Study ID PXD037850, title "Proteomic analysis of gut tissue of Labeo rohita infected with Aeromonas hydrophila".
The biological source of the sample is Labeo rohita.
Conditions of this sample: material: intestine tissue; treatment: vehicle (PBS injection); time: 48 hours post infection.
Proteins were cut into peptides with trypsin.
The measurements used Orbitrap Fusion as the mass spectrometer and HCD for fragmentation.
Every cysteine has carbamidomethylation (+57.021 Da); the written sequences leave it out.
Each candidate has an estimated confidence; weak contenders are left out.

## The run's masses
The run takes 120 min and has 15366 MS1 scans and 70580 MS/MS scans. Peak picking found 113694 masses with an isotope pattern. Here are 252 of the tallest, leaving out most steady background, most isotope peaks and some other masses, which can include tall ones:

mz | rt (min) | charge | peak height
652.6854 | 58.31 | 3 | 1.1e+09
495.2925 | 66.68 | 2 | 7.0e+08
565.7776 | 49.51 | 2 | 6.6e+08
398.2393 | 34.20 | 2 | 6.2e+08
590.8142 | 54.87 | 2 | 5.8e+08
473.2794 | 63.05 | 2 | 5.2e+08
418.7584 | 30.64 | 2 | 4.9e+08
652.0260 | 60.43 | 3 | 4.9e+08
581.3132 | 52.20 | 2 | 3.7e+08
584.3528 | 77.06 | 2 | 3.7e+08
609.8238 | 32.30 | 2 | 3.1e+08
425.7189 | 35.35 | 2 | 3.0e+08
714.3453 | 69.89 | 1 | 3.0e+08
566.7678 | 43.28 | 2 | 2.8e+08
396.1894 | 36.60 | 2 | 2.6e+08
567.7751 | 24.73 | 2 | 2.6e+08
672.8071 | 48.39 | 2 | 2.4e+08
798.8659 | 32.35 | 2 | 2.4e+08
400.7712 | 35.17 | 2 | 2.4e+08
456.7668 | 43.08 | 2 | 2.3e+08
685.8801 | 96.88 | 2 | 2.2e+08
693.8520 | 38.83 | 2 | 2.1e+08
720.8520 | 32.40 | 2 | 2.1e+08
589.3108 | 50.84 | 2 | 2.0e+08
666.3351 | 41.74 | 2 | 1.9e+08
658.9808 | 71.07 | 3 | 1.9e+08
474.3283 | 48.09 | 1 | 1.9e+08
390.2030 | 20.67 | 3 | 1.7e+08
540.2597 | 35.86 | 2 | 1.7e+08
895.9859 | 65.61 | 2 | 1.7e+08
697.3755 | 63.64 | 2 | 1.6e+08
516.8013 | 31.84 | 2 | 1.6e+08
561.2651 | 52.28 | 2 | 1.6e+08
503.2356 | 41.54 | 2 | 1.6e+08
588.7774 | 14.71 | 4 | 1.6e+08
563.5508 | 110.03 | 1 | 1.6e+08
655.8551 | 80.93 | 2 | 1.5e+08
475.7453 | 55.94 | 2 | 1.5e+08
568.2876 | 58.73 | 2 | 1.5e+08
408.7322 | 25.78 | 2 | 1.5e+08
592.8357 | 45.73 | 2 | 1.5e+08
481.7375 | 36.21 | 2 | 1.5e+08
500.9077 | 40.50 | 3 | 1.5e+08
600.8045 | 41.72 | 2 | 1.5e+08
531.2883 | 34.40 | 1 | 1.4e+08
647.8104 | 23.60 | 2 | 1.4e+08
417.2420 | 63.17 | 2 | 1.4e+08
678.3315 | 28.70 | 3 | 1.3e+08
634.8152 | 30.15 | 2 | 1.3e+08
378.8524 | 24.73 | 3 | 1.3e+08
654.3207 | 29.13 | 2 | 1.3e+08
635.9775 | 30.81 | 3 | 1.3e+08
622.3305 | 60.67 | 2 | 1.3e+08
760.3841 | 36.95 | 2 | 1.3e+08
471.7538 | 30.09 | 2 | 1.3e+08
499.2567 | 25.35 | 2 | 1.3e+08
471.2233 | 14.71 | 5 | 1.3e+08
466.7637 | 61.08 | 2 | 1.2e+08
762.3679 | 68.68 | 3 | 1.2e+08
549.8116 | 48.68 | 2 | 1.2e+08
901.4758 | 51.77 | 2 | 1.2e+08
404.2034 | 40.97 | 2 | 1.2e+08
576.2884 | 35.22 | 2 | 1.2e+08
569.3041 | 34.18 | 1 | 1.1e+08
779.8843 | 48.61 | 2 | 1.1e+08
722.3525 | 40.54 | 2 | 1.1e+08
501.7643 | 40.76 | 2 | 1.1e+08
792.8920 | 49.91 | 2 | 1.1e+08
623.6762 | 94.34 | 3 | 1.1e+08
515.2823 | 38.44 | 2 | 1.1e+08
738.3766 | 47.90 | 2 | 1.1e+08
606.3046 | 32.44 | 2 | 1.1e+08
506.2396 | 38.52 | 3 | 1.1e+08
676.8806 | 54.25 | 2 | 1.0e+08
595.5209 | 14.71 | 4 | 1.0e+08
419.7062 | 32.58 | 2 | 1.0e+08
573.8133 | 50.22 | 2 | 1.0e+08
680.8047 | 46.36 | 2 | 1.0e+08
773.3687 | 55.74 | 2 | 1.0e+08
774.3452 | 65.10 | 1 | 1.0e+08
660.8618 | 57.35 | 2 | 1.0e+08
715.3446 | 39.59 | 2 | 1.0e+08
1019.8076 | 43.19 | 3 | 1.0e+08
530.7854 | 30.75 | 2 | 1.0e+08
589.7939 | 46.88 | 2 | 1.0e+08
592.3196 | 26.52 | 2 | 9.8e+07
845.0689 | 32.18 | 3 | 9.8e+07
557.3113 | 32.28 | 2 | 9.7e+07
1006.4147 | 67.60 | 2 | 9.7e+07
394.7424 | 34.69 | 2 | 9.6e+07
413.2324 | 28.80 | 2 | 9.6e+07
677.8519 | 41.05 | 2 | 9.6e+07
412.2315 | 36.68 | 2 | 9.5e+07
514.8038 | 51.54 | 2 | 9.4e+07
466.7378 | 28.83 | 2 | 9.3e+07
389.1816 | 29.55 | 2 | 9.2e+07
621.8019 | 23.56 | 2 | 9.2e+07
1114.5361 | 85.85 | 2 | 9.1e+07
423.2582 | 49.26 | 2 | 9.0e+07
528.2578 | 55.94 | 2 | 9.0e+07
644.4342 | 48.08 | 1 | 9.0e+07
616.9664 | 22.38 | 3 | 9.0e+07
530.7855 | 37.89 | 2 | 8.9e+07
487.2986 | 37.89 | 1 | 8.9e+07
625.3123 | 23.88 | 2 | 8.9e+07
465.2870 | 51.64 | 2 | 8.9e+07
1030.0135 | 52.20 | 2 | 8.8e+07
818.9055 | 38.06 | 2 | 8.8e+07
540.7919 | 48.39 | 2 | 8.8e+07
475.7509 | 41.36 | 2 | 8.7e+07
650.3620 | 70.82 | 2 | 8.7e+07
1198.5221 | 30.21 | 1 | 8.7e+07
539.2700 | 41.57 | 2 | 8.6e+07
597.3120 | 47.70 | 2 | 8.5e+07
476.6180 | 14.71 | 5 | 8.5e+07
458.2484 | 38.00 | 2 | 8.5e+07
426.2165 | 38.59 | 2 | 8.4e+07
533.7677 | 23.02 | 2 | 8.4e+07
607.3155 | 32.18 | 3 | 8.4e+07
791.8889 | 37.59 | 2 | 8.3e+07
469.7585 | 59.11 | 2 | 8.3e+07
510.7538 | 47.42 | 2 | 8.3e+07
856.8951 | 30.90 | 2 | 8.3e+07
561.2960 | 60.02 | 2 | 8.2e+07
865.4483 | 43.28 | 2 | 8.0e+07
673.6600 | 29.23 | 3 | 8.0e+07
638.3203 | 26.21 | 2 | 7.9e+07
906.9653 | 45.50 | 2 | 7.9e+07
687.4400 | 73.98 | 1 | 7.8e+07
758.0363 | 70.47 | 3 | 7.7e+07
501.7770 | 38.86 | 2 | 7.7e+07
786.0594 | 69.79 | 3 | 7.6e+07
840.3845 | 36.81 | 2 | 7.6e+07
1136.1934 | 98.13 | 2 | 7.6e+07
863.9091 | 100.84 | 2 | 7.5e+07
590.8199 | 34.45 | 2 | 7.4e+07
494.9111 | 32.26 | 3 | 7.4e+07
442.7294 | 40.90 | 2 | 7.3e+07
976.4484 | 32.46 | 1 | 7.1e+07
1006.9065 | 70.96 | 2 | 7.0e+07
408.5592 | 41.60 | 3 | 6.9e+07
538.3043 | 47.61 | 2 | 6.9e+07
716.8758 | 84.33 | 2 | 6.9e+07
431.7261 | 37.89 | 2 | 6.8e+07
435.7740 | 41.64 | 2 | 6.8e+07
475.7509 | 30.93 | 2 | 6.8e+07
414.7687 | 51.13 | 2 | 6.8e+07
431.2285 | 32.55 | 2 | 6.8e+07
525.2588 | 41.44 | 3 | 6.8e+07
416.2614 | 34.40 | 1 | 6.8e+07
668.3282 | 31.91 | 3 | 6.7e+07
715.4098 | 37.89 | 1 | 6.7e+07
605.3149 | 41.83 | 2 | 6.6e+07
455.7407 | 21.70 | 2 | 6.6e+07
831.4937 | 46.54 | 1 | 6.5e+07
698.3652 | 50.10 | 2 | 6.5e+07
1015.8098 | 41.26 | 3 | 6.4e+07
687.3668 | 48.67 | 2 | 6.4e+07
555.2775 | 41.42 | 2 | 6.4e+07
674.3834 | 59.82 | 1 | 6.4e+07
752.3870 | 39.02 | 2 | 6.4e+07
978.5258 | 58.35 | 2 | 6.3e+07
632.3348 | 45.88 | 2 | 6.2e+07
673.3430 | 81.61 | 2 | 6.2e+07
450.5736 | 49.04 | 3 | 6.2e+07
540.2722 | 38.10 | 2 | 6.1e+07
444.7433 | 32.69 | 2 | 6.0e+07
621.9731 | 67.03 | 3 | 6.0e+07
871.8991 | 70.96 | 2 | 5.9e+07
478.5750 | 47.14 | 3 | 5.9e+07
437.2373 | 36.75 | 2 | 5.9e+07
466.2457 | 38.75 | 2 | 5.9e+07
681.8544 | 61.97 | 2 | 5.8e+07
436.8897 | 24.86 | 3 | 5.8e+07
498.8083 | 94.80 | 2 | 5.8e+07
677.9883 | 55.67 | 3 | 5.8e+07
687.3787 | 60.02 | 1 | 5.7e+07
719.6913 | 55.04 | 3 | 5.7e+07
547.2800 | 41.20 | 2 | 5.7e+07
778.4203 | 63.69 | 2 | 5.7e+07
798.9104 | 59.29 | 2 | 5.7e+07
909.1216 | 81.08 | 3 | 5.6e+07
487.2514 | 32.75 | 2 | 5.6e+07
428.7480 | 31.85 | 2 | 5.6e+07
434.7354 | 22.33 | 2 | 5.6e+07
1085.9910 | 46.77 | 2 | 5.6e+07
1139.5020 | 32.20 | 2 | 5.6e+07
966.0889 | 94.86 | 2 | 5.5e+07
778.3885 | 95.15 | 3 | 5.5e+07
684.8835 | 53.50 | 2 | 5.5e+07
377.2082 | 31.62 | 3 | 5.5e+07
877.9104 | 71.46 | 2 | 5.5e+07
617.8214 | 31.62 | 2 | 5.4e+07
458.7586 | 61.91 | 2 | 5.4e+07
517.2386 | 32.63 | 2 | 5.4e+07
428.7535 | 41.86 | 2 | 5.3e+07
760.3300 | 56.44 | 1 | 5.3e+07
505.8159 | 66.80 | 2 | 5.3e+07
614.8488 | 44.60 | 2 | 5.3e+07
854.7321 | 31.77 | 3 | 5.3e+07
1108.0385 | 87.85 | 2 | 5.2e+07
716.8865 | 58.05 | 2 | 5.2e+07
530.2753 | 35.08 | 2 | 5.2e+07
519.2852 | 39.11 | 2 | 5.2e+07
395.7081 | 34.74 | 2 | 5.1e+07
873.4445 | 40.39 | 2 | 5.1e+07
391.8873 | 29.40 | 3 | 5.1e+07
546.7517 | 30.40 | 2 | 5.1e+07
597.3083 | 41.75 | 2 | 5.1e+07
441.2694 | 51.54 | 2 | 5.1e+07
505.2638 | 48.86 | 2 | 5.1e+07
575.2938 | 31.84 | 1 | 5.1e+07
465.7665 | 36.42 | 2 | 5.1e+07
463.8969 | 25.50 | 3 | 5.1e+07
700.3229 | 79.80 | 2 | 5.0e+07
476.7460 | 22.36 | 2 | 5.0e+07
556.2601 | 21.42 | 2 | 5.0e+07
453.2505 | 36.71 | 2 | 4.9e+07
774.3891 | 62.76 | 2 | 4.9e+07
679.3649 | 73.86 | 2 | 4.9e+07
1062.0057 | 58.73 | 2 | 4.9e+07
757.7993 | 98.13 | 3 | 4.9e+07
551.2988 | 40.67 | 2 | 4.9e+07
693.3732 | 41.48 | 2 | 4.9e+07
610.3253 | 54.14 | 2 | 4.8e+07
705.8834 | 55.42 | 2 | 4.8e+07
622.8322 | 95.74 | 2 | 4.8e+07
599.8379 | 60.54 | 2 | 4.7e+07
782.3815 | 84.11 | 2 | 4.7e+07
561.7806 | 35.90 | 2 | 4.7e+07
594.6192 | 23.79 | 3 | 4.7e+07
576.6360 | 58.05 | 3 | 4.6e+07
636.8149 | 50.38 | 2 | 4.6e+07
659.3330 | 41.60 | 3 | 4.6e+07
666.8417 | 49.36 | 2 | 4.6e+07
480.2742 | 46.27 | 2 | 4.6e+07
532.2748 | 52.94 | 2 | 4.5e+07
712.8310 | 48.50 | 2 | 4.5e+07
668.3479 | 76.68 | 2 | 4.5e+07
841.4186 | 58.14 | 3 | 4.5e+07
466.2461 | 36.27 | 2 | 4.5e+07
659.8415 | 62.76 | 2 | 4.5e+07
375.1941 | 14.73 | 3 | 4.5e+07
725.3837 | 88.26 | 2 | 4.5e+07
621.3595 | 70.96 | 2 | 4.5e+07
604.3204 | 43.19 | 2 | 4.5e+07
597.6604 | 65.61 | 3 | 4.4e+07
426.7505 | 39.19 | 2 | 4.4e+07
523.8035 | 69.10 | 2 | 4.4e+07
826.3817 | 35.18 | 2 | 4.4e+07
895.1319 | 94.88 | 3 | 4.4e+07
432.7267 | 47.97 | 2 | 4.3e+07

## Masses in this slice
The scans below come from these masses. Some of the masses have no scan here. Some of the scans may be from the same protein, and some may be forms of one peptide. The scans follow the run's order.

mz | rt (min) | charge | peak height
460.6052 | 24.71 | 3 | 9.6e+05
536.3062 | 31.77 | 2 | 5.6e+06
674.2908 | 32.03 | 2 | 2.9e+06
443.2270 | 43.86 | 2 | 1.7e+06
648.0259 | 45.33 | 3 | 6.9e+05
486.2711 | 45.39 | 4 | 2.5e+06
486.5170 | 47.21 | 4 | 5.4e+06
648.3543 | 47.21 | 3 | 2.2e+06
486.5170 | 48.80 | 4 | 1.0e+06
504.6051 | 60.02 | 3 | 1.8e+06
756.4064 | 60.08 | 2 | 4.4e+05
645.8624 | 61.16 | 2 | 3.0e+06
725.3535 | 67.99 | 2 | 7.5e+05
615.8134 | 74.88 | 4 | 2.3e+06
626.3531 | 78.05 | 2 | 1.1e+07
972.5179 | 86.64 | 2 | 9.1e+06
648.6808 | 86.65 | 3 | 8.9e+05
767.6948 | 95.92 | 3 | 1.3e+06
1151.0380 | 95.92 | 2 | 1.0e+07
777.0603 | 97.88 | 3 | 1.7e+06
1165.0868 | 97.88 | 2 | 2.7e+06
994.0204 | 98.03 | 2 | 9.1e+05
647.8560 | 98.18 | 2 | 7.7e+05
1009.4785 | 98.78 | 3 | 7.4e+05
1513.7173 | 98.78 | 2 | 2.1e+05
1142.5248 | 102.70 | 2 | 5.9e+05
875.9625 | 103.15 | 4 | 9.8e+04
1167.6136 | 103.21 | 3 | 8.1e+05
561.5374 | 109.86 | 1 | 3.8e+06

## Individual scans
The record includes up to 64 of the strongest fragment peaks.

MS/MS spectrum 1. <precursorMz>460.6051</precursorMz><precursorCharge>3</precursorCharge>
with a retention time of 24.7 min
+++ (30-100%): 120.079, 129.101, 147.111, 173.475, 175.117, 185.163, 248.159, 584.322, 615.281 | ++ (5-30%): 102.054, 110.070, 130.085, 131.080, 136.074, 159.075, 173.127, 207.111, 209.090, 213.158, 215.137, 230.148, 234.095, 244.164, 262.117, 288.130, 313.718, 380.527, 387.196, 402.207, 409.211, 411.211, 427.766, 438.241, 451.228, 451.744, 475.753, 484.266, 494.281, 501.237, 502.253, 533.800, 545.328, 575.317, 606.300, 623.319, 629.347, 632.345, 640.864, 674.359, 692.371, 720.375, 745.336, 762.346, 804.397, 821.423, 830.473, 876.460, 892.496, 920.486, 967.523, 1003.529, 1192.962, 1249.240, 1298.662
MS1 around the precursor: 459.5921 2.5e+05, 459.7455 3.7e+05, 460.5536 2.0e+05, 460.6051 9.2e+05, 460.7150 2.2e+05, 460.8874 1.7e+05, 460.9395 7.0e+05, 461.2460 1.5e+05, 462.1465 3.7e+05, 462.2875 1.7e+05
Candidates, best first:
* VITVHREPTVTK	99%
From: Periostin (ROHU_026049, A0A498MIN9)
Explained peaks: 147.111 y1 | 248.159 y2 | 545.328 y5 | 830.473 y7 | 967.523 y8 | 484.266 y8^2+ | 533.800 y9^2+ | 584.322 y10^2+ | 640.864 y11^2+ | 213.158 b2 | 129.101 y1-H2O | 130.085 y1-NH3 | 230.148 y2-H2O | 475.753 y8-NH3^2+ | 575.317 y10-H2O^2+ | 632.345 y11-NH3^2+ | 185.163 a2 | 215.137 int(IT) | 494.281 int(TVHR) | 102.054 imm. E | 110.070 imm. H

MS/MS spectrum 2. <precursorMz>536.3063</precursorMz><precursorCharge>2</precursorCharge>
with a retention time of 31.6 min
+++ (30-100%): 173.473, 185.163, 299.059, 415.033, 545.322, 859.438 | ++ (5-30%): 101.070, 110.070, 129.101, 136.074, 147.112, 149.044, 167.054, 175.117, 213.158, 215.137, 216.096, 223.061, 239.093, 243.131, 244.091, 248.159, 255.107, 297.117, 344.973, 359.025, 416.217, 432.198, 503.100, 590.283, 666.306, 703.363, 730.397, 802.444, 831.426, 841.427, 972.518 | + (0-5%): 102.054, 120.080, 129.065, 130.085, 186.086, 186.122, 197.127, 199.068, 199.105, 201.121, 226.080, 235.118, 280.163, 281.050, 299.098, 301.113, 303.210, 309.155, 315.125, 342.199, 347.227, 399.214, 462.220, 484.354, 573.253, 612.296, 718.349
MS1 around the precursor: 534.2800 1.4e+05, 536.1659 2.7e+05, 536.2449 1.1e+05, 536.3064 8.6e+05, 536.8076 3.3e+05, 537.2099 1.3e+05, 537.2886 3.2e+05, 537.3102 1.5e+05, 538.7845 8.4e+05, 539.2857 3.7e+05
Candidates, best first:
* VIEGQPTVTK	99%
From: Periostin (ROHU_026049, A0A498MIN9)
Explained peaks: 147.112 y1 | 248.159 y2 | 347.227 y3 | 545.322 y5 | 730.397 y7 | 859.438 y8 | 972.518 y9 | 213.158 b2 | 342.199 b3 | 399.214 b4 | 129.101 y1-H2O | 130.085 y1-NH3 | 841.427 y8-H2O | 185.163 a2 | 297.117 int(EGQ-H2O) | 315.125 int(EGQ) | 101.070 imm. Q | 102.054 imm. E

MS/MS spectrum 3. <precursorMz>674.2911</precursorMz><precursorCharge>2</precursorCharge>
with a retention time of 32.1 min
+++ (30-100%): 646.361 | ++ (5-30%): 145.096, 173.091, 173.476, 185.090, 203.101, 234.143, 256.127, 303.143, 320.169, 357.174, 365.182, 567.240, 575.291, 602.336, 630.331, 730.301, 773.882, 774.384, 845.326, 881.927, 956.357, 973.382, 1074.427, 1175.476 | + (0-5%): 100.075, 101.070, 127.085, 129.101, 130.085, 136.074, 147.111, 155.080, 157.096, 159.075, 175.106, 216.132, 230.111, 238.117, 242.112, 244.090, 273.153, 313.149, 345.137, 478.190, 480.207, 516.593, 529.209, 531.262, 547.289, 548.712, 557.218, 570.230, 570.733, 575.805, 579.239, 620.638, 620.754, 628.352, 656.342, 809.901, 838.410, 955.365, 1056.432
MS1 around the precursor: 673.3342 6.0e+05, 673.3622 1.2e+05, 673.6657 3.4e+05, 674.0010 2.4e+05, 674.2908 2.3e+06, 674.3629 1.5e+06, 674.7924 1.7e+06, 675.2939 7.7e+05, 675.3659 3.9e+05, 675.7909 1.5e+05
Candidates, best first:
* ATTTQDYSDMSK	99%
From: Periostin (ROHU_026049, A0A498MIN9)
Explained peaks: 147.111 y1 | 234.143 y2 | 365.182 y3 | 480.207 y4 | 567.240 y5 | 730.301 y6 | 845.326 y7 | 973.382 y8 | 1074.427 y9 | 1175.476 y10 | 173.091 b2 | 129.101 y1-H2O | 130.085 y1-NH3 | 216.132 y2-H2O | 955.365 y8-H2O | 956.357 y8-NH3 | 478.190 y8-H2O^2+ | 529.209 y9-NH3^2+ | 579.239 y10-H2O^2+ | 155.080 b2-H2O | 256.127 b3-H2O | 357.174 b4-H2O | 145.096 a2 | 345.137 int(TQD) | 101.070 imm. Q | 136.074 imm. Y

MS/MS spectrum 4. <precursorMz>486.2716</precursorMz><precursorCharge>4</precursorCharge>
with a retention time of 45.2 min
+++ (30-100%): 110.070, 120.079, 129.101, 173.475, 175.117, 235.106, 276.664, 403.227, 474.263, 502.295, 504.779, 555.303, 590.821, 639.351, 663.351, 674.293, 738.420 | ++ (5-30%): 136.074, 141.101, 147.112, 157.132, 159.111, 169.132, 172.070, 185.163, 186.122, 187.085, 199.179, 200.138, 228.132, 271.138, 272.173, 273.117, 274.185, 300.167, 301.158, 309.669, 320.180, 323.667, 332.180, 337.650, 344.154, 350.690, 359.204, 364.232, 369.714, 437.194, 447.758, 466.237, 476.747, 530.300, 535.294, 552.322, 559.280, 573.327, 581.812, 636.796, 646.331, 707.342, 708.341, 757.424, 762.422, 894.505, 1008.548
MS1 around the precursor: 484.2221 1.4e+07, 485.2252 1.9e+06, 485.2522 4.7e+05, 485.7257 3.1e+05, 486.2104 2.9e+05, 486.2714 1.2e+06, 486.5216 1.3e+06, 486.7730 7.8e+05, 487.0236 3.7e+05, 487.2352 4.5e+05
Candidates, best first:
* IIHGNQVATNGVVHVIDR	99%
From: Periostin (ROHU_026049, A0A498MIN9)
Explained peaks: 175.117 y1 | 403.227 y3 | 502.295 y4 | 639.351 y5 | 320.180 y5^2+ | 738.420 y6 | 369.714 y6^2+ | 894.505 y8 | 447.758 y8^2+ | 1008.548 y9 | 504.779 y9^2+ | 555.303 y10^2+ | 590.821 y11^2+ | 364.232 b3 | 535.294 b5 | 663.351 b6 | 332.180 b6^2+ | 762.422 b7 | 273.117 y2-NH3 | 581.812 y11-H2O^2+ | 646.331 b6-NH3 | 323.667 b6-NH3^2+ | 199.179 a2 | 172.070 int(GN) | 200.138 int(QV-CO) | 228.132 int(QV) | 271.138 int(NGV) | 344.154 int(ATNG) | 110.070 imm. H

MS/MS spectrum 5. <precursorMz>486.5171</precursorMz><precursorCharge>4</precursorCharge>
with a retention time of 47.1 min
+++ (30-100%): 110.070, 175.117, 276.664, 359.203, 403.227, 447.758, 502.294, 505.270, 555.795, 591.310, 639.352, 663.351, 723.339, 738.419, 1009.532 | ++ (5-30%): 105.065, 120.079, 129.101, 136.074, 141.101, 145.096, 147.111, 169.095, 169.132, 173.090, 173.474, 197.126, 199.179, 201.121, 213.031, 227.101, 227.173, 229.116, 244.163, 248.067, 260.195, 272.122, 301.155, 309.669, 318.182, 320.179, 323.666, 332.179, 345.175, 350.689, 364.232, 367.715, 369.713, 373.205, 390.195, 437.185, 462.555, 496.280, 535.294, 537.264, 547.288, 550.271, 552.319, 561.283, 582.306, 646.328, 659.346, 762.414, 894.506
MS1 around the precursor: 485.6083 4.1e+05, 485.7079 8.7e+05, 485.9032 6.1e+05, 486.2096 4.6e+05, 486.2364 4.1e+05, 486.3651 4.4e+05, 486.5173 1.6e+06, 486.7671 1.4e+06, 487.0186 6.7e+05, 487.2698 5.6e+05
Compared with scan 4, the neutral mass is about 0.98 Da heavier. Recurring here: that scan's y3, y4, y5, y5^2+, y6, y6^2+, y8 and y8^2+. Shifted by that mass, divided by the ion's charge: that scan's y9 to 1009.532, y9^2+ to 505.270, y10^2+ to 555.795, y11^2+ to 591.310.
Candidates, best first:
* IIHGNQVATN(+0.98)GVVHVIDR	99%
From: Periostin (ROHU_026049, A0A498MIN9)
Explained peaks: 175.117 y1 | 403.227 y3 | 502.294 y4 | 639.352 y5 | 320.179 y5^2+ | 738.419 y6 | 369.713 y6^2+ | 894.506 y8 | 447.758 y8^2+ | 1009.532 y9 | 505.270 y9^2+ | 555.795 y10^2+ | 591.310 y11^2+ | 227.173 b2 | 364.232 b3 | 535.294 b5 | 663.351 b6 | 332.179 b6^2+ | 762.414 b7 | 582.306 y11-H2O^2+ | 646.328 b6-NH3 | 323.666 b6-NH3^2+ | 199.179 a2 | 145.096 int(AT-CO) | 173.090 int(AT) | 201.121 int(ID-CO) | 229.116 int(ID) | 272.122 int(N(+0.98)GV) | 437.185 int(HGNQ) | 110.070 imm. H

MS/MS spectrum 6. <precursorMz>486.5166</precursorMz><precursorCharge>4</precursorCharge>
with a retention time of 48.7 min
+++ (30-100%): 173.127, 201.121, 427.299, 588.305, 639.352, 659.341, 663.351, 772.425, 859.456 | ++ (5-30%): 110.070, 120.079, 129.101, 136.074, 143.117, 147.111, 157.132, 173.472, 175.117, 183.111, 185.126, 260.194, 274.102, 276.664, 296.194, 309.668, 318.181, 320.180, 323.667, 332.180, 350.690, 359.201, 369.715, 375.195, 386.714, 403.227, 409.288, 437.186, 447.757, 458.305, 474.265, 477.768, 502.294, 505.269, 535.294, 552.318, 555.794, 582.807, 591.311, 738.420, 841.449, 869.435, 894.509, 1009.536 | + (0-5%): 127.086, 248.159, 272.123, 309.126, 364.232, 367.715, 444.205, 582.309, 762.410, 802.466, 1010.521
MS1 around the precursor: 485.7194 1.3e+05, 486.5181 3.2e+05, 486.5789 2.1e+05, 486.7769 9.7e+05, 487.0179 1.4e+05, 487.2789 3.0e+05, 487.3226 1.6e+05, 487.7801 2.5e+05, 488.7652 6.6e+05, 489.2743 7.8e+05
The same precursor as scan 5, but 2 min later. Recurring here: that scan's y6, y6^2+, y8, y8^2+, y9, y9^2+, y10^2+ and y11^2+.
Candidates, best first:
* IIHGNQVATN(+0.98)GVVHVIDR	99%
From: Periostin (ROHU_026049, A0A498MIN9)
Explained peaks: 175.117 y1 | 403.227 y3 | 502.294 y4 | 639.352 y5 | 320.180 y5^2+ | 738.420 y6 | 369.715 y6^2+ | 894.509 y8 | 447.757 y8^2+ | 1009.536 y9 | 505.269 y9^2+ | 555.794 y10^2+ | 591.311 y11^2+ | 364.232 b3 | 535.294 b5 | 663.351 b6 | 332.180 b6^2+ | 582.309 y11-H2O^2+ | 323.667 b6-NH3^2+ | 272.123 int(N(+0.98)GV) | 274.102 int(TN(+0.98)G) | 309.126 int(HGN) | 437.186 int(HGNQ) | 110.070 imm. H | 582.807 y11-H2O^2+ isotope

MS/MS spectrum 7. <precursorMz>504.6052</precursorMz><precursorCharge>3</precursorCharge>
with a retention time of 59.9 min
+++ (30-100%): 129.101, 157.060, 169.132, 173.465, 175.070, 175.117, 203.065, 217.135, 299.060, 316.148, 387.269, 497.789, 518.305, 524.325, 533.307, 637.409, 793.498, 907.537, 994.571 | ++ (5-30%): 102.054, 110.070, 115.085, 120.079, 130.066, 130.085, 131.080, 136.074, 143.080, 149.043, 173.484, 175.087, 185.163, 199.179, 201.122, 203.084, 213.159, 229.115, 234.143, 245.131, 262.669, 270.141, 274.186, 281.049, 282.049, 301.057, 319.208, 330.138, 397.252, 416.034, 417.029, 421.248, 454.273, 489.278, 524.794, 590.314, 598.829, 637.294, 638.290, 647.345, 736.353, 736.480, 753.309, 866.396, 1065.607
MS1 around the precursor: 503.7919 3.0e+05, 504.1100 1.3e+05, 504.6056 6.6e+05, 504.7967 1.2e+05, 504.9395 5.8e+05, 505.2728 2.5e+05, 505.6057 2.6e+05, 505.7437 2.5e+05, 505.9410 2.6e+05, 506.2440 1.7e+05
Candidates, best first:
* SDLMASNGVIHIVR	99%
From: Periostin (ROHU_026049, A0A498MIN9)
Explained peaks: 175.117 y1 | 274.186 y2 | 387.269 y3 | 524.325 y4 | 262.669 y4^2+ | 637.409 y5 | 319.208 y5^2+ | 736.480 y6 | 793.498 y7 | 397.252 y7^2+ | 907.537 y8 | 454.273 y8^2+ | 994.571 y9 | 497.789 y9^2+ | 1065.607 y10 | 533.307 y10^2+ | 598.829 y11^2+ | 203.065 b2 | 316.148 b3 | 489.278 y9-NH3^2+ | 524.794 y10-NH3^2+ | 590.314 y11-NH3^2+ | 175.070 a2 | 175.087 int(MA-CO) | 185.163 int(VI-CO) | 201.122 int(DL-CO) | 203.084 int(MA) | 213.159 int(VI) | 217.135 int(LM-CO) | 229.115 int(DL) | 245.131 int(LM) | 330.138 int(ASNG) | 110.070 imm. H

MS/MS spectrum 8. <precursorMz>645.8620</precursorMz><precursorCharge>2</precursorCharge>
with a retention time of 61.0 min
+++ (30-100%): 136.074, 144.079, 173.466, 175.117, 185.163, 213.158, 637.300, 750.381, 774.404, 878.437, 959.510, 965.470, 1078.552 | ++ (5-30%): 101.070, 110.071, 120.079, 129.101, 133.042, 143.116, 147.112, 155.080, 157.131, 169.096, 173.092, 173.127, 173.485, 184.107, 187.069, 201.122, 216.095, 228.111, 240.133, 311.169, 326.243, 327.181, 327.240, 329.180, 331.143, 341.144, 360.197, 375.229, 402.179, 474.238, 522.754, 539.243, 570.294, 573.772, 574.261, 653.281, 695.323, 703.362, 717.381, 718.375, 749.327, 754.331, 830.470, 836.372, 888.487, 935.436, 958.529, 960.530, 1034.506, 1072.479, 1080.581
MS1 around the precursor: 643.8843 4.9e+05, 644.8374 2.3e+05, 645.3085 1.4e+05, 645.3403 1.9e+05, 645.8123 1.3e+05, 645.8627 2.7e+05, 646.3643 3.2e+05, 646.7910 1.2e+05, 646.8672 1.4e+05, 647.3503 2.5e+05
Candidates, best first:
* IVLSQLYNGQR	99%
From: Periostin (ROHU_026049, A0A498MIN9)
Explained peaks: 175.117 y1 | 360.197 y3 | 474.238 y4 | 637.300 y5 | 750.381 y6 | 878.437 y7 | 965.470 y8 | 1078.552 y9 | 213.158 b2 | 326.243 b3 | 185.163 a2 | 173.127 int(LS-CO) | 201.122 int(LS) | 216.095 int(SQ) | 311.169 int(LSQ-H2O) | 329.180 int(LSQ) | 101.070 imm. Q | 136.074 imm. Y
Looks chimeric with: GLCAIAQAESLR, charge 2, m/z 644.84; its peaks: 331.143 b3 | 375.229 y3 | 402.179 b4 | 774.404 y7 | 958.529 y9

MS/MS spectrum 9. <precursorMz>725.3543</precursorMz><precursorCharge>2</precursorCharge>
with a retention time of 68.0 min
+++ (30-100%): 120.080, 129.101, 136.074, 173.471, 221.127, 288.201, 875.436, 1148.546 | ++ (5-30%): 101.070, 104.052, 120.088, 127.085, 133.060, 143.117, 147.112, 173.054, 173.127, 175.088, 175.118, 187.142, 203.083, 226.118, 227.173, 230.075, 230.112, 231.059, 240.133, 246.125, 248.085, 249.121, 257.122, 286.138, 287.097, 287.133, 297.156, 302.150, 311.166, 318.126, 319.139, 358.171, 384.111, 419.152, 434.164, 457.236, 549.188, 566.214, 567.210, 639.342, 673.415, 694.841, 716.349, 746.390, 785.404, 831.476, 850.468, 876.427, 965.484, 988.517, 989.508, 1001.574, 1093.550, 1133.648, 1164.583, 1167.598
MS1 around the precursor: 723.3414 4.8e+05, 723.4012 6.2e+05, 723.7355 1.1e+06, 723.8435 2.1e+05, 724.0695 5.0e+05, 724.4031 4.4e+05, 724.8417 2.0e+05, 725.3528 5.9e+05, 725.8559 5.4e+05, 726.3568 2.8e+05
Candidates, best first:
* MAVCIENACLIR	99%
From: Periostin (ROHU_026049, A0A498MIN9)
Explained peaks: 175.118 y1 | 288.201 y2 | 746.390 y6 | 875.436 y7 | 988.517 y8 | 1148.546 y9 | 203.083 b2 | 302.150 b3 | 175.088 a2 | 716.349 p-H2O^2+ | 104.052 imm. M

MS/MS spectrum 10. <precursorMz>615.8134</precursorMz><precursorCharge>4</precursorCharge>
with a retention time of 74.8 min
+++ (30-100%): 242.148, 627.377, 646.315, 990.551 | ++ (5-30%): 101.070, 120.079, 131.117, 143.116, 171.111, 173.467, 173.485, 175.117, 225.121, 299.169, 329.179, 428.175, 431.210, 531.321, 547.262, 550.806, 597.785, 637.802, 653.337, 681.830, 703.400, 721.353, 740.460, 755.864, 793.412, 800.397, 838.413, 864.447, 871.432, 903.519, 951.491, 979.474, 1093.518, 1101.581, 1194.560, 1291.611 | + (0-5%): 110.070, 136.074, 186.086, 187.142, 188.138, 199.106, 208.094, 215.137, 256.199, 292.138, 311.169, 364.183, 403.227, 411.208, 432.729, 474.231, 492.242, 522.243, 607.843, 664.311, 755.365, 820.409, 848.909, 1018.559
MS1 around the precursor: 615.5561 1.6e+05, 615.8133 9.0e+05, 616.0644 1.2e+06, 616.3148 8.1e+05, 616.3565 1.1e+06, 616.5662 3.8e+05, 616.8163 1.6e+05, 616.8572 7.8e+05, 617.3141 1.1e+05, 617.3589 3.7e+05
Candidates, best first:
* LGQPGHFTLFAPTNDAFDKLDR	99%
From: Periostin (ROHU_026049, A0A498MIN9)
Explained peaks: 175.117 y1 | 403.227 y3 | 531.321 y4 | 793.412 y6 | 864.447 y7 | 432.729 y7^2+ | 979.474 y8 | 1093.518 y9 | 547.262 y9^2+ | 1194.560 y10 | 597.785 y10^2+ | 1291.611 y11 | 646.315 y11^2+ | 431.210 y11^3+ | 681.830 y12^2+ | 755.365 y13^2+ | 721.353 y19^3+ | 171.111 b2 | 299.169 b3 | 838.413 b8 | 951.491 b9 | 637.802 y11-NH3^2+ | 820.409 b8-H2O | 143.116 a2 | 186.086 int(GQ) | 187.142 int(TL-CO) | 199.106 int(PT) | 215.137 int(TL) | 292.138 int(PGH) | 428.175 int(PTND) | 653.337 int(PGHFTL) | 101.070 imm. Q | 110.070 imm. H | 120.079 imm. F | 755.864 y13^2+ isotope

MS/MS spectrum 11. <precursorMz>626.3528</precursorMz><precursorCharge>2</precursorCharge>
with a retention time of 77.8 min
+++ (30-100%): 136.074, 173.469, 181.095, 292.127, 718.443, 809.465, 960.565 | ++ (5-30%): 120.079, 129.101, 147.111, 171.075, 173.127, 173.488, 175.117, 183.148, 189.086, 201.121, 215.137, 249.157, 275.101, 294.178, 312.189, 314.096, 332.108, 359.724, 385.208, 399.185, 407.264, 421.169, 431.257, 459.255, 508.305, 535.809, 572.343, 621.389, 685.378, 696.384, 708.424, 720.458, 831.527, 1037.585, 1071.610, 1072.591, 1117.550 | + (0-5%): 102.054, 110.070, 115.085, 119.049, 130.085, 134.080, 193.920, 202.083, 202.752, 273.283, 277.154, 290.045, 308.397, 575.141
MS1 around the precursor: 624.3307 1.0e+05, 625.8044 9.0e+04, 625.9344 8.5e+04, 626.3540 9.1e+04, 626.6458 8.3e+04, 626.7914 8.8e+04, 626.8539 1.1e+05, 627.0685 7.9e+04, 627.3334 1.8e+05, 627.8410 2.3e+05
Candidates, best first:
* YQEIPLTFIK	98%
From: Periostin (ROHU_026049, A0A498MIN9)
Explained peaks: 147.111 y1 | 407.264 y3 | 508.305 y4 | 621.389 y5 | 718.443 y6 | 359.724 y6^2+ | 831.527 y7 | 960.565 y8 | 292.127 b2 | 421.169 b3 | 129.101 y1-H2O | 130.085 y1-NH3 | 1071.610 y9-NH3 | 535.809 y9-H2O^2+ | 275.101 b2-NH3 | 215.137 int(LT) | 294.178 int(PLT-H2O) | 312.189 int(PLT) | 459.255 int(PLTF) | 572.343 int(PLTFI) | 102.054 imm. E | 120.079 imm. F | 136.074 imm. Y

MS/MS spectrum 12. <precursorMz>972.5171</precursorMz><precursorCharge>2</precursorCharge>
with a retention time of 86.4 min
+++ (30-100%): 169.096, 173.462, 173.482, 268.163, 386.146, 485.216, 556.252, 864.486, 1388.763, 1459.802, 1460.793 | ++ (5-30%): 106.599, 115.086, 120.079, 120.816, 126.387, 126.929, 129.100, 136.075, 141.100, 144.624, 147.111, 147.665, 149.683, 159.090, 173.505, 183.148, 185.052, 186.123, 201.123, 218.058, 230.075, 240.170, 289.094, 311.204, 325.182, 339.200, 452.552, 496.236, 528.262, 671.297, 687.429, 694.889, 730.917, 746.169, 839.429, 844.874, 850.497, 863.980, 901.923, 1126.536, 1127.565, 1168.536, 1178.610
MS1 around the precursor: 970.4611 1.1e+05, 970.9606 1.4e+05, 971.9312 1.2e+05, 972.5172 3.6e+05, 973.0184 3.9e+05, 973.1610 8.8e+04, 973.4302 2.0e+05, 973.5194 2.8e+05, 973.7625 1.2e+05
Candidates, best first:
* GCPAVAPIDNVYGTLGLVK	90%
From: Periostin (ROHU_026049, A0A498MIN9)
Explained peaks: 147.111 y1 | 687.429 y7 | 850.497 y8 | 1388.763 y13 | 694.889 y13^2+ | 1459.802 y14 | 863.980 y17^2+ | 218.058 b2 | 386.146 b4 | 485.216 b5 | 556.252 b6 | 129.100 y1-H2O | 268.163 int(PAV) | 339.200 int(PAVA) | 136.075 imm. Y | 864.486 y17^2+ isotope | 1460.793 y14 isotope

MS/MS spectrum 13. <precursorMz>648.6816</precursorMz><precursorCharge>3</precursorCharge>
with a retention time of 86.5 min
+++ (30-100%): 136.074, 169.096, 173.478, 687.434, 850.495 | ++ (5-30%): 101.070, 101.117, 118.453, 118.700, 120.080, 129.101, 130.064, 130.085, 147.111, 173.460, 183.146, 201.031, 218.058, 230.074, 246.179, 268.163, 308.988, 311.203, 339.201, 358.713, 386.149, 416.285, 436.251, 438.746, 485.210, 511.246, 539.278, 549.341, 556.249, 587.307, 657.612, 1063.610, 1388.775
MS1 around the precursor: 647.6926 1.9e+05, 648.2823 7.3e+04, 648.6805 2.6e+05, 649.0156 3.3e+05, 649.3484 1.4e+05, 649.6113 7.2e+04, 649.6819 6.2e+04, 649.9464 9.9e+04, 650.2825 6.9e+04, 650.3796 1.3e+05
Same neutral mass as scan 12, in a different charge state and at about the same time. Recurring here: scan 12's b2, b4, b5, b6, y1, y7, y8 and y13.
Candidates, best first:
* GCPAVAPIDNVYGTLGLVK	99%
From: Periostin (ROHU_026049, A0A498MIN9)
Explained peaks: 147.111 y1 | 246.179 y2 | 416.285 y4 | 687.434 y7 | 850.495 y8 | 1063.610 y10 | 1388.775 y13 | 218.058 b2 | 386.149 b4 | 485.210 b5 | 556.249 b6 | 129.101 y1-H2O | 130.085 y1-NH3 | 169.096 int(PA) | 230.074 int(DN) | 268.163 int(PAV) | 339.201 int(PAVA) | 436.251 int(PAVAP) | 539.278 int(PIDNV) | 136.074 imm. Y

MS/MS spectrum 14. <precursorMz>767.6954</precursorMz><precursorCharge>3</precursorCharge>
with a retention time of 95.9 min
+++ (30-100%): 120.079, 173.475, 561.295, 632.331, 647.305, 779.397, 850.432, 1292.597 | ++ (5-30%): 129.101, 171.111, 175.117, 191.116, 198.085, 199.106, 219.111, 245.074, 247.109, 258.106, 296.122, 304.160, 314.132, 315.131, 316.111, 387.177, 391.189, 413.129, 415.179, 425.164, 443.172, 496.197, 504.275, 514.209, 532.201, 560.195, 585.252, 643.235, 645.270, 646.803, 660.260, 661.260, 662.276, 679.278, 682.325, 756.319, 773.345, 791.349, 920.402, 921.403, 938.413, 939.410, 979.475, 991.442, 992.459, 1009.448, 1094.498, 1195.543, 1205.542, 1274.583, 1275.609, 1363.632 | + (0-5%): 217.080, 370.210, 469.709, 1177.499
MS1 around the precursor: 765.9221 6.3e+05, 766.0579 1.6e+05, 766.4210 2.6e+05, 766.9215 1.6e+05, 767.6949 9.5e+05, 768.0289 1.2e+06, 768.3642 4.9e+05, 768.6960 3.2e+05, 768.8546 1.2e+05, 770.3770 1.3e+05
Candidates, best first:
* QEGDFTLFAPTDEAFAGLSER	99%
From: Periostin (ROHU_026049, A0A498MIN9)
Explained peaks: 175.117 y1 | 304.160 y2 | 391.189 y3 | 504.275 y4 | 561.295 y5 | 632.331 y6 | 779.397 y7 | 850.432 y8 | 979.475 y9 | 1094.498 y10 | 1195.543 y11 | 1292.597 y12 | 646.803 y12^2+ | 1363.632 y13 | 682.325 y13^2+ | 258.106 b2 | 315.131 b3 | 791.349 b7 | 938.413 b8 | 1009.448 b9 | 1274.583 y12-H2O | 413.129 b4-NH3 | 560.195 b5-NH3 | 660.260 b6-H2O | 773.345 b7-H2O | 920.402 b8-H2O | 991.442 b9-H2O | 171.111 int(GL) | 191.116 int(FA-CO) | 199.106 int(PT) | 217.080 int(TD) | 219.111 int(FA) | 245.074 int(DE) | 296.122 int(PTD-H2O) | 314.132 int(PTD) | 316.111 int(DEA) | 443.172 int(PTDE) | 514.209 int(PTDEA) | 120.079 imm. F | 647.305 y12^2+ isotope | 939.410 b8 isotope

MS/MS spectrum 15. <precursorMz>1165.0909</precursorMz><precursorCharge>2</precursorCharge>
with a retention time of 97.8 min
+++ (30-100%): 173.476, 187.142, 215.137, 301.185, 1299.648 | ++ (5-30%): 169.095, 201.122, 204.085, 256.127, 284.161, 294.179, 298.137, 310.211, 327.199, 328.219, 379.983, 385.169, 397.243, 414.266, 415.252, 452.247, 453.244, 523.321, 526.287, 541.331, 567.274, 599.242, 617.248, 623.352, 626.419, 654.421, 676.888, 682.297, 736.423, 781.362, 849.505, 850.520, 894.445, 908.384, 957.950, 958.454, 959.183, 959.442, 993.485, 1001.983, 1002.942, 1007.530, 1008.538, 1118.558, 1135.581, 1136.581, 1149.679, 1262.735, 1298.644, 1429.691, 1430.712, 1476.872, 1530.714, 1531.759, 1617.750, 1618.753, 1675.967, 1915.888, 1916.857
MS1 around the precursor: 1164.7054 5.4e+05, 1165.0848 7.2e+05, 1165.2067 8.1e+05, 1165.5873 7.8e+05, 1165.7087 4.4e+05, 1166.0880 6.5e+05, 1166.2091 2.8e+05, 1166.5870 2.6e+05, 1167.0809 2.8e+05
Candidates, best first:
* TLISPAESTMYQLLVDDGTFK	99%
From: Periostin (ROHU_026049, A0A498MIN9)
Explained peaks: 294.179 y2 | 452.247 y4 | 567.274 y5 | 682.297 y6 | 781.362 y7 | 894.445 y8 | 1007.530 y9 | 1135.581 y10 | 1298.644 y11 | 1429.691 y12 | 1530.714 y13 | 1617.750 y14 | 957.950 y17^2+ | 215.137 b2 | 328.219 b3 | 415.252 b4 | 1118.558 y10-NH3 | 310.211 b3-H2O | 397.243 b4-H2O | 1531.759 b14-NH3 | 187.142 a2 | 256.127 int(SPA) | 298.137 int(PAE) | 385.169 int(SPAE) | 1008.538 y9 isotope | 1136.581 y10 isotope | 1299.648 y11 isotope | 1618.753 y14 isotope

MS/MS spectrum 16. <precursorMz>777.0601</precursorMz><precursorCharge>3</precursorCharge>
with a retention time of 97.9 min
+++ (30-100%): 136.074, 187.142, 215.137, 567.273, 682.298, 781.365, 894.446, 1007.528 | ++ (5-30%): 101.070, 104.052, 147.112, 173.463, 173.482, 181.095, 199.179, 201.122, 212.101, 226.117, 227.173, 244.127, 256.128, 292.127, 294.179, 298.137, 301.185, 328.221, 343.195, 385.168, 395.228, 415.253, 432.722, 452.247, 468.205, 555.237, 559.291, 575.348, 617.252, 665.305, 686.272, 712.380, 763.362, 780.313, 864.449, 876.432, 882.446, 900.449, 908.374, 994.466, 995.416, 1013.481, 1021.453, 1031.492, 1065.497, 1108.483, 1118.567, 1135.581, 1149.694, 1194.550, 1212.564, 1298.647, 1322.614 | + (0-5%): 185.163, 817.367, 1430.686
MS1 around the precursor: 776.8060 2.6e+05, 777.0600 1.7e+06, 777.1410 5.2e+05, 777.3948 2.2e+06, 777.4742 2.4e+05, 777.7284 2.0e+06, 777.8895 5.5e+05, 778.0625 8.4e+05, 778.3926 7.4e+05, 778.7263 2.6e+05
Same neutral mass as scan 15, at another charge and at about the same time. Recurring here: scan 15's y4, y5, y6, y7, y8, y9, y10 and y11.
Candidates, best first:
* TLISPAESTMYQLLVDDGTFK	99%
From: Periostin (ROHU_026049, A0A498MIN9)
Explained peaks: 147.112 y1 | 294.179 y2 | 395.228 y3 | 452.247 y4 | 567.273 y5 | 682.298 y6 | 781.365 y7 | 894.446 y8 | 1007.528 y9 | 1135.581 y10 | 1298.647 y11 | 215.137 b2 | 328.221 b3 | 415.253 b4 | 712.380 b7 | 900.449 b9 | 1031.492 b10 | 1194.550 b11 | 1322.614 b12 | 763.362 y7-H2O | 876.432 y8-H2O | 1118.567 y10-NH3 | 559.291 y10-H2O^2+ | 882.446 b9-H2O | 1013.481 b10-H2O | 187.142 a2 | 199.179 int(LI-CO) | 201.122 int(IS) | 227.173 int(LI) | 256.128 int(SPA) | 292.127 int(YQ) | 298.137 int(PAE) | 385.168 int(SPAE) | 617.252 int(PAESTM) | 101.070 imm. Q | 104.052 imm. M | 136.074 imm. Y

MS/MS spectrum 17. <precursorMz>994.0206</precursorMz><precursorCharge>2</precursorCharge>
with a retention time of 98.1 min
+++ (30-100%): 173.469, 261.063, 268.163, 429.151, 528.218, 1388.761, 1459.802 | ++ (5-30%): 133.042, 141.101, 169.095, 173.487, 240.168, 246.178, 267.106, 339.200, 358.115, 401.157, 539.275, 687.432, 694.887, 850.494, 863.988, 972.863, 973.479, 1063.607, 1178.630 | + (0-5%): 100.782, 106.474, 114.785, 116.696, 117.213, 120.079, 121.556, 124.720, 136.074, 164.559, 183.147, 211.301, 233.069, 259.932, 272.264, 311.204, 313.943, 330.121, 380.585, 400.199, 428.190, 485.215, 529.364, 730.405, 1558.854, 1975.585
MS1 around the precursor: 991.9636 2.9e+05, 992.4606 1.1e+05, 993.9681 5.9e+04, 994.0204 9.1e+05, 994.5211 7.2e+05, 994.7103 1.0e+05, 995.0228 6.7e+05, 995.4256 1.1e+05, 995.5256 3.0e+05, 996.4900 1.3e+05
Against scan 13, this peptide measures about 43.00 Da heavier. Shared peaks include scan 13's y2, y7, y8, y10 and y13. Shifted by that mass: scan 13's b2 to 261.063, b4 to 429.151, b5 to 528.218.
Candidates, best first:
* (+43.01)-GCPAVAPIDNVYGTLGLVK	90%
From: Periostin (ROHU_026049, A0A498MIN9)
Explained peaks: 246.178 y2 | 529.364 y5 | 687.432 y7 | 850.494 y8 | 1063.607 y10 | 1178.630 y11 | 1388.761 y13 | 694.887 y13^2+ | 1459.802 y14 | 730.405 y14^2+ | 863.988 y17^2+ | 261.063 b2 | 358.115 b3 | 429.151 b4 | 528.218 b5 | 233.069 a2 | 330.121 a3 | 401.157 a4 | 141.101 int(PA-CO) | 169.095 int(PA) | 268.163 int(PAV) | 339.200 int(PAVA) | 428.190 int(CPAV) | 539.275 int(PIDNV) | 133.042 imm. C(cam) | 136.074 imm. Y

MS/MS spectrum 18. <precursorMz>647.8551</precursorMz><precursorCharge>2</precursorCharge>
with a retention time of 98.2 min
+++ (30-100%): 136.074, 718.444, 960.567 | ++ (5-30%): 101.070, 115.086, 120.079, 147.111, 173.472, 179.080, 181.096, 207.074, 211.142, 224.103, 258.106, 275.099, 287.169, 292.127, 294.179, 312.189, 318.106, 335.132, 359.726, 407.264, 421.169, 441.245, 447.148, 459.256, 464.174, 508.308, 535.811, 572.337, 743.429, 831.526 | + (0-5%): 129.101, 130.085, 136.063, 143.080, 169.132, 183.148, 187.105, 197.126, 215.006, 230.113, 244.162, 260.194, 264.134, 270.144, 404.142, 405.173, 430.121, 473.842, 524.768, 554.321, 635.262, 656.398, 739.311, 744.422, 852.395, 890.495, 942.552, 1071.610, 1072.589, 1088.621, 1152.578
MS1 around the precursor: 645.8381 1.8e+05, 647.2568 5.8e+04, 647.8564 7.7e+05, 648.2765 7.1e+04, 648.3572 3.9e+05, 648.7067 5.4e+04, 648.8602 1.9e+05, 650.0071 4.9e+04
Against scan 11, the neutral mass is about 43.00 Da heavier. Recurring here: scan 11's y1, y3, y4, y6, y6^2+, y7 and y8. Moved by the same mass: that scan's b2 to 335.132, b3 to 464.174.
Candidates, best first:
* (+43.01)-YQEIPLTFIK	75%
From: Periostin (ROHU_026049, A0A498MIN9), if the peptide is right
Explained peaks: 147.111 y1 | 260.194 y2 | 407.264 y3 | 508.308 y4 | 718.444 y6 | 359.726 y6^2+ | 831.526 y7 | 960.567 y8 | 1088.621 y9 | 207.074 b1 | 335.132 b2 | 464.174 b3 | 129.101 y1-H2O | 130.085 y1-NH3 | 942.552 y8-H2O | 535.811 y9-H2O^2+ | 318.106 b2-NH3 | 447.148 b3-NH3 | 179.080 a1 | 183.148 int(IP-CO) | 211.142 int(IP) | 230.113 int(QE-CO) | 258.106 int(QE) | 294.179 int(PLT-H2O) | 312.189 int(PLT) | 459.256 int(PLTF) | 572.337 int(PLTFI) | 101.070 imm. Q | 120.079 imm. F | 136.074 imm. Y

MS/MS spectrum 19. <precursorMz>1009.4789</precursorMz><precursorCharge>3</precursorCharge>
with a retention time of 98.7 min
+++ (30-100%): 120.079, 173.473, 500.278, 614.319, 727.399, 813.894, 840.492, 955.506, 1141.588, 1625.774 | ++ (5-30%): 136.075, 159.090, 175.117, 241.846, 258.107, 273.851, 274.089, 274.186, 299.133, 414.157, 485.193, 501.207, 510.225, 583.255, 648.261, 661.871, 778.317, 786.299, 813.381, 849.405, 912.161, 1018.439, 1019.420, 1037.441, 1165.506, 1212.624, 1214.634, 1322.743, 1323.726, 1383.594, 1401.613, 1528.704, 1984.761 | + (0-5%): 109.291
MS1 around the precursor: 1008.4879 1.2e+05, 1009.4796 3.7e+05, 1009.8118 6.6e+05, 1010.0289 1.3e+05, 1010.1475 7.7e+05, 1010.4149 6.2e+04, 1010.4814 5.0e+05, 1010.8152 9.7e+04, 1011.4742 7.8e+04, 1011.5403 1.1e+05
Candidates, best first:
* QEIEGAGSYTFFAPSNDAWDLLNPEVR	90%
From: Periostin (ROHU_026049, A0A498MIN9)
Explained peaks: 175.117 y1 | 274.186 y2 | 500.278 y4 | 614.319 y5 | 727.399 y6 | 840.492 y7 | 955.506 y8 | 1141.588 y9 | 1212.624 y10 | 1528.704 y13 | 1625.774 y14 | 813.381 y14^2+ | 258.107 b2 | 1401.613 b13 | 1018.439 b10-H2O | 1019.420 b10-NH3 | 1165.506 b11-H2O | 1383.594 b13-H2O | 299.133 int(PSN) | 414.157 int(PSND) | 485.193 int(PSNDA) | 120.079 imm. F | 136.075 imm. Y | 159.090 imm. W

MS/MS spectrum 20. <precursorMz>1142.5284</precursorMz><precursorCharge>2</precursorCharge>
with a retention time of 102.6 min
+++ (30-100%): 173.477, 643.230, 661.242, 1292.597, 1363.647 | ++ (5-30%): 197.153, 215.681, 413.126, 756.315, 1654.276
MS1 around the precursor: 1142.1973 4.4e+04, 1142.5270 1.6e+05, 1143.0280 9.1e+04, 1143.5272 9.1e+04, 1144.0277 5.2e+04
Candidates, best first:
* (-17.03)-QEGDFTLFAPTDEAFAGLSER	60%
From: Periostin (ROHU_026049, A0A498MIN9), if the peptide is right
Explained peaks: 1292.597 y12 | 1363.647 y13 | 413.126 b4 | 661.242 b6 | 643.230 b6-H2O | 756.315 b7-H2O

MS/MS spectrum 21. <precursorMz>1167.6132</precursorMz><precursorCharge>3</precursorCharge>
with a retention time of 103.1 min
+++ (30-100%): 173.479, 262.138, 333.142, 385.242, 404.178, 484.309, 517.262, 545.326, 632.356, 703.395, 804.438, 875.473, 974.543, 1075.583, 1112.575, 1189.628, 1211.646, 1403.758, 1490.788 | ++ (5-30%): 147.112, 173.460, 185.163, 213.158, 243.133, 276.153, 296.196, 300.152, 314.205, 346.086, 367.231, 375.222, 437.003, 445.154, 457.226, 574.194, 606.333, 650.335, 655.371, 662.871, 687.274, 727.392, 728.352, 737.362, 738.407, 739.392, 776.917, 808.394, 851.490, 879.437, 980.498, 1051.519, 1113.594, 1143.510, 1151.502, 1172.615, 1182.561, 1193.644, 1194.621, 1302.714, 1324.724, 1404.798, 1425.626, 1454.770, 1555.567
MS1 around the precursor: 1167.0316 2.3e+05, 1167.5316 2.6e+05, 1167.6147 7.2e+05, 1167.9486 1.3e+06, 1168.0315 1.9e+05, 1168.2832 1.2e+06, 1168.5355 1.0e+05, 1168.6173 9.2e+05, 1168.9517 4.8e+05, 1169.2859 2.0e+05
Candidates, best first:
* VITAVGNTIQDVIEVDDDLSTLNTVATASGLIDK	99%
From: Periostin (ROHU_026049, A0A498MIN9)
Explained peaks: 147.112 y1 | 262.138 y2 | 375.222 y3 | 545.326 y5 | 632.356 y6 | 703.395 y7 | 804.438 y8 | 875.473 y9 | 974.543 y10 | 1075.583 y11 | 1189.628 y12 | 1302.714 y13 | 1403.758 y14 | 1490.788 y15 | 213.158 b2 | 314.205 b3 | 385.242 b4 | 484.309 b5 | 655.371 b7 | 1112.575 b11 | 1211.646 b12 | 1324.724 b13 | 1172.615 y12-NH3 | 296.196 b3-H2O | 367.231 b4-H2O | 738.407 b8-H2O | 739.392 b8-NH3 | 851.490 b9-H2O | 1193.644 b12-H2O | 1194.621 b12-NH3 | 185.163 a2 | 243.133 int(IE) | 346.086 int(DDD) | 445.154 int(VDDD) | 457.226 int(DVIE)

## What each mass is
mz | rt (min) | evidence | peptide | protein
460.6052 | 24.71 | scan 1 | VITVHREPTVTK | Periostin (A0A498MIN9)
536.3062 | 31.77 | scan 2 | VIEGQPTVTK | Periostin (A0A498MIN9)
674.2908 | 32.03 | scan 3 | ATTTQDYSDMSK | Periostin (A0A498MIN9)
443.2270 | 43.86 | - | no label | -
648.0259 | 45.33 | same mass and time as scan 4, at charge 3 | IIHGNQVATNGVVHVIDR | Periostin (A0A498MIN9)
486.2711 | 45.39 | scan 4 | IIHGNQVATNGVVHVIDR | Periostin (A0A498MIN9)
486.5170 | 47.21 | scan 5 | IIHGNQVATN(+0.98)GVVHVIDR | Periostin (A0A498MIN9)
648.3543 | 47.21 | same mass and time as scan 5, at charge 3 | IIHGNQVATN(+0.98)GVVHVIDR | Periostin (A0A498MIN9)
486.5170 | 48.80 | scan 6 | IIHGNQVATN(+0.98)GVVHVIDR | Periostin (A0A498MIN9)
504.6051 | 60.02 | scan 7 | SDLMASNGVIHIVR | Periostin (A0A498MIN9)
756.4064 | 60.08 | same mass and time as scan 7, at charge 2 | SDLMASNGVIHIVR | Periostin (A0A498MIN9)
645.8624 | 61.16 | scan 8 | IVLSQLYNGQR | Periostin (A0A498MIN9)
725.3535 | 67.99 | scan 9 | MAVCIENACLIR | Periostin (A0A498MIN9)
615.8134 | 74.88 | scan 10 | LGQPGHFTLFAPTNDAFDKLDR | Periostin (A0A498MIN9)
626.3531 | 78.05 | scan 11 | YQEIPLTFIK | Periostin (A0A498MIN9)
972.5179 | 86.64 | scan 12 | GCPAVAPIDNVYGTLGLVK | Periostin (A0A498MIN9)
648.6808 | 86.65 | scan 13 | GCPAVAPIDNVYGTLGLVK | Periostin (A0A498MIN9)
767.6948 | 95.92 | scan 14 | QEGDFTLFAPTDEAFAGLSER | Periostin (A0A498MIN9)
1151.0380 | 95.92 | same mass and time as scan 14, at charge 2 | QEGDFTLFAPTDEAFAGLSER | Periostin (A0A498MIN9)
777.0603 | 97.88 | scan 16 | TLISPAESTMYQLLVDDGTFK | Periostin (A0A498MIN9)
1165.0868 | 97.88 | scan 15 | TLISPAESTMYQLLVDDGTFK | Periostin (A0A498MIN9)
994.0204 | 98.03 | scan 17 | (+43.01)-GCPAVAPIDNVYGTLGLVK | Periostin (A0A498MIN9)
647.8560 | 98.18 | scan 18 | (+43.01)-YQEIPLTFIK (uncertain) | Periostin (A0A498MIN9), if the peptide is right
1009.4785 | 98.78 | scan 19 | QEIEGAGSYTFFAPSNDAWDLLNPEVR | Periostin (A0A498MIN9)
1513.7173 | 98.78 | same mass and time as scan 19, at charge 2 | QEIEGAGSYTFFAPSNDAWDLLNPEVR | Periostin (A0A498MIN9)
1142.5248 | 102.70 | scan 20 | (-17.03)-QEGDFTLFAPTDEAFAGLSER (uncertain) | Periostin (A0A498MIN9), if the peptide is right
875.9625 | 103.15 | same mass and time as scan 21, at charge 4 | VITAVGNTIQDVIEVDDDLSTLNTVATASGLIDK | Periostin (A0A498MIN9)
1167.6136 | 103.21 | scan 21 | VITAVGNTIQDVIEVDDDLSTLNTVATASGLIDK | Periostin (A0A498MIN9)
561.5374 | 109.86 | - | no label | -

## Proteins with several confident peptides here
- Scans 1, 2, 3, 4, 5, 6, 7, 8, 9, 10, 11, 12, 13, 14, 15, 16, 17, 19 and 21: 14 peptides of Periostin (ROHU_026049, A0A498MIN9). These scans cover residues 910-940, 943-969, 1030-1103, 1257-1267, 1283-1294, 1309-1329, 1346-1366, 1431-1444, 1480-1489, 1491-1502 and 1519-1528 of its 2864 residues. Scans 18 and 20 may belong here too.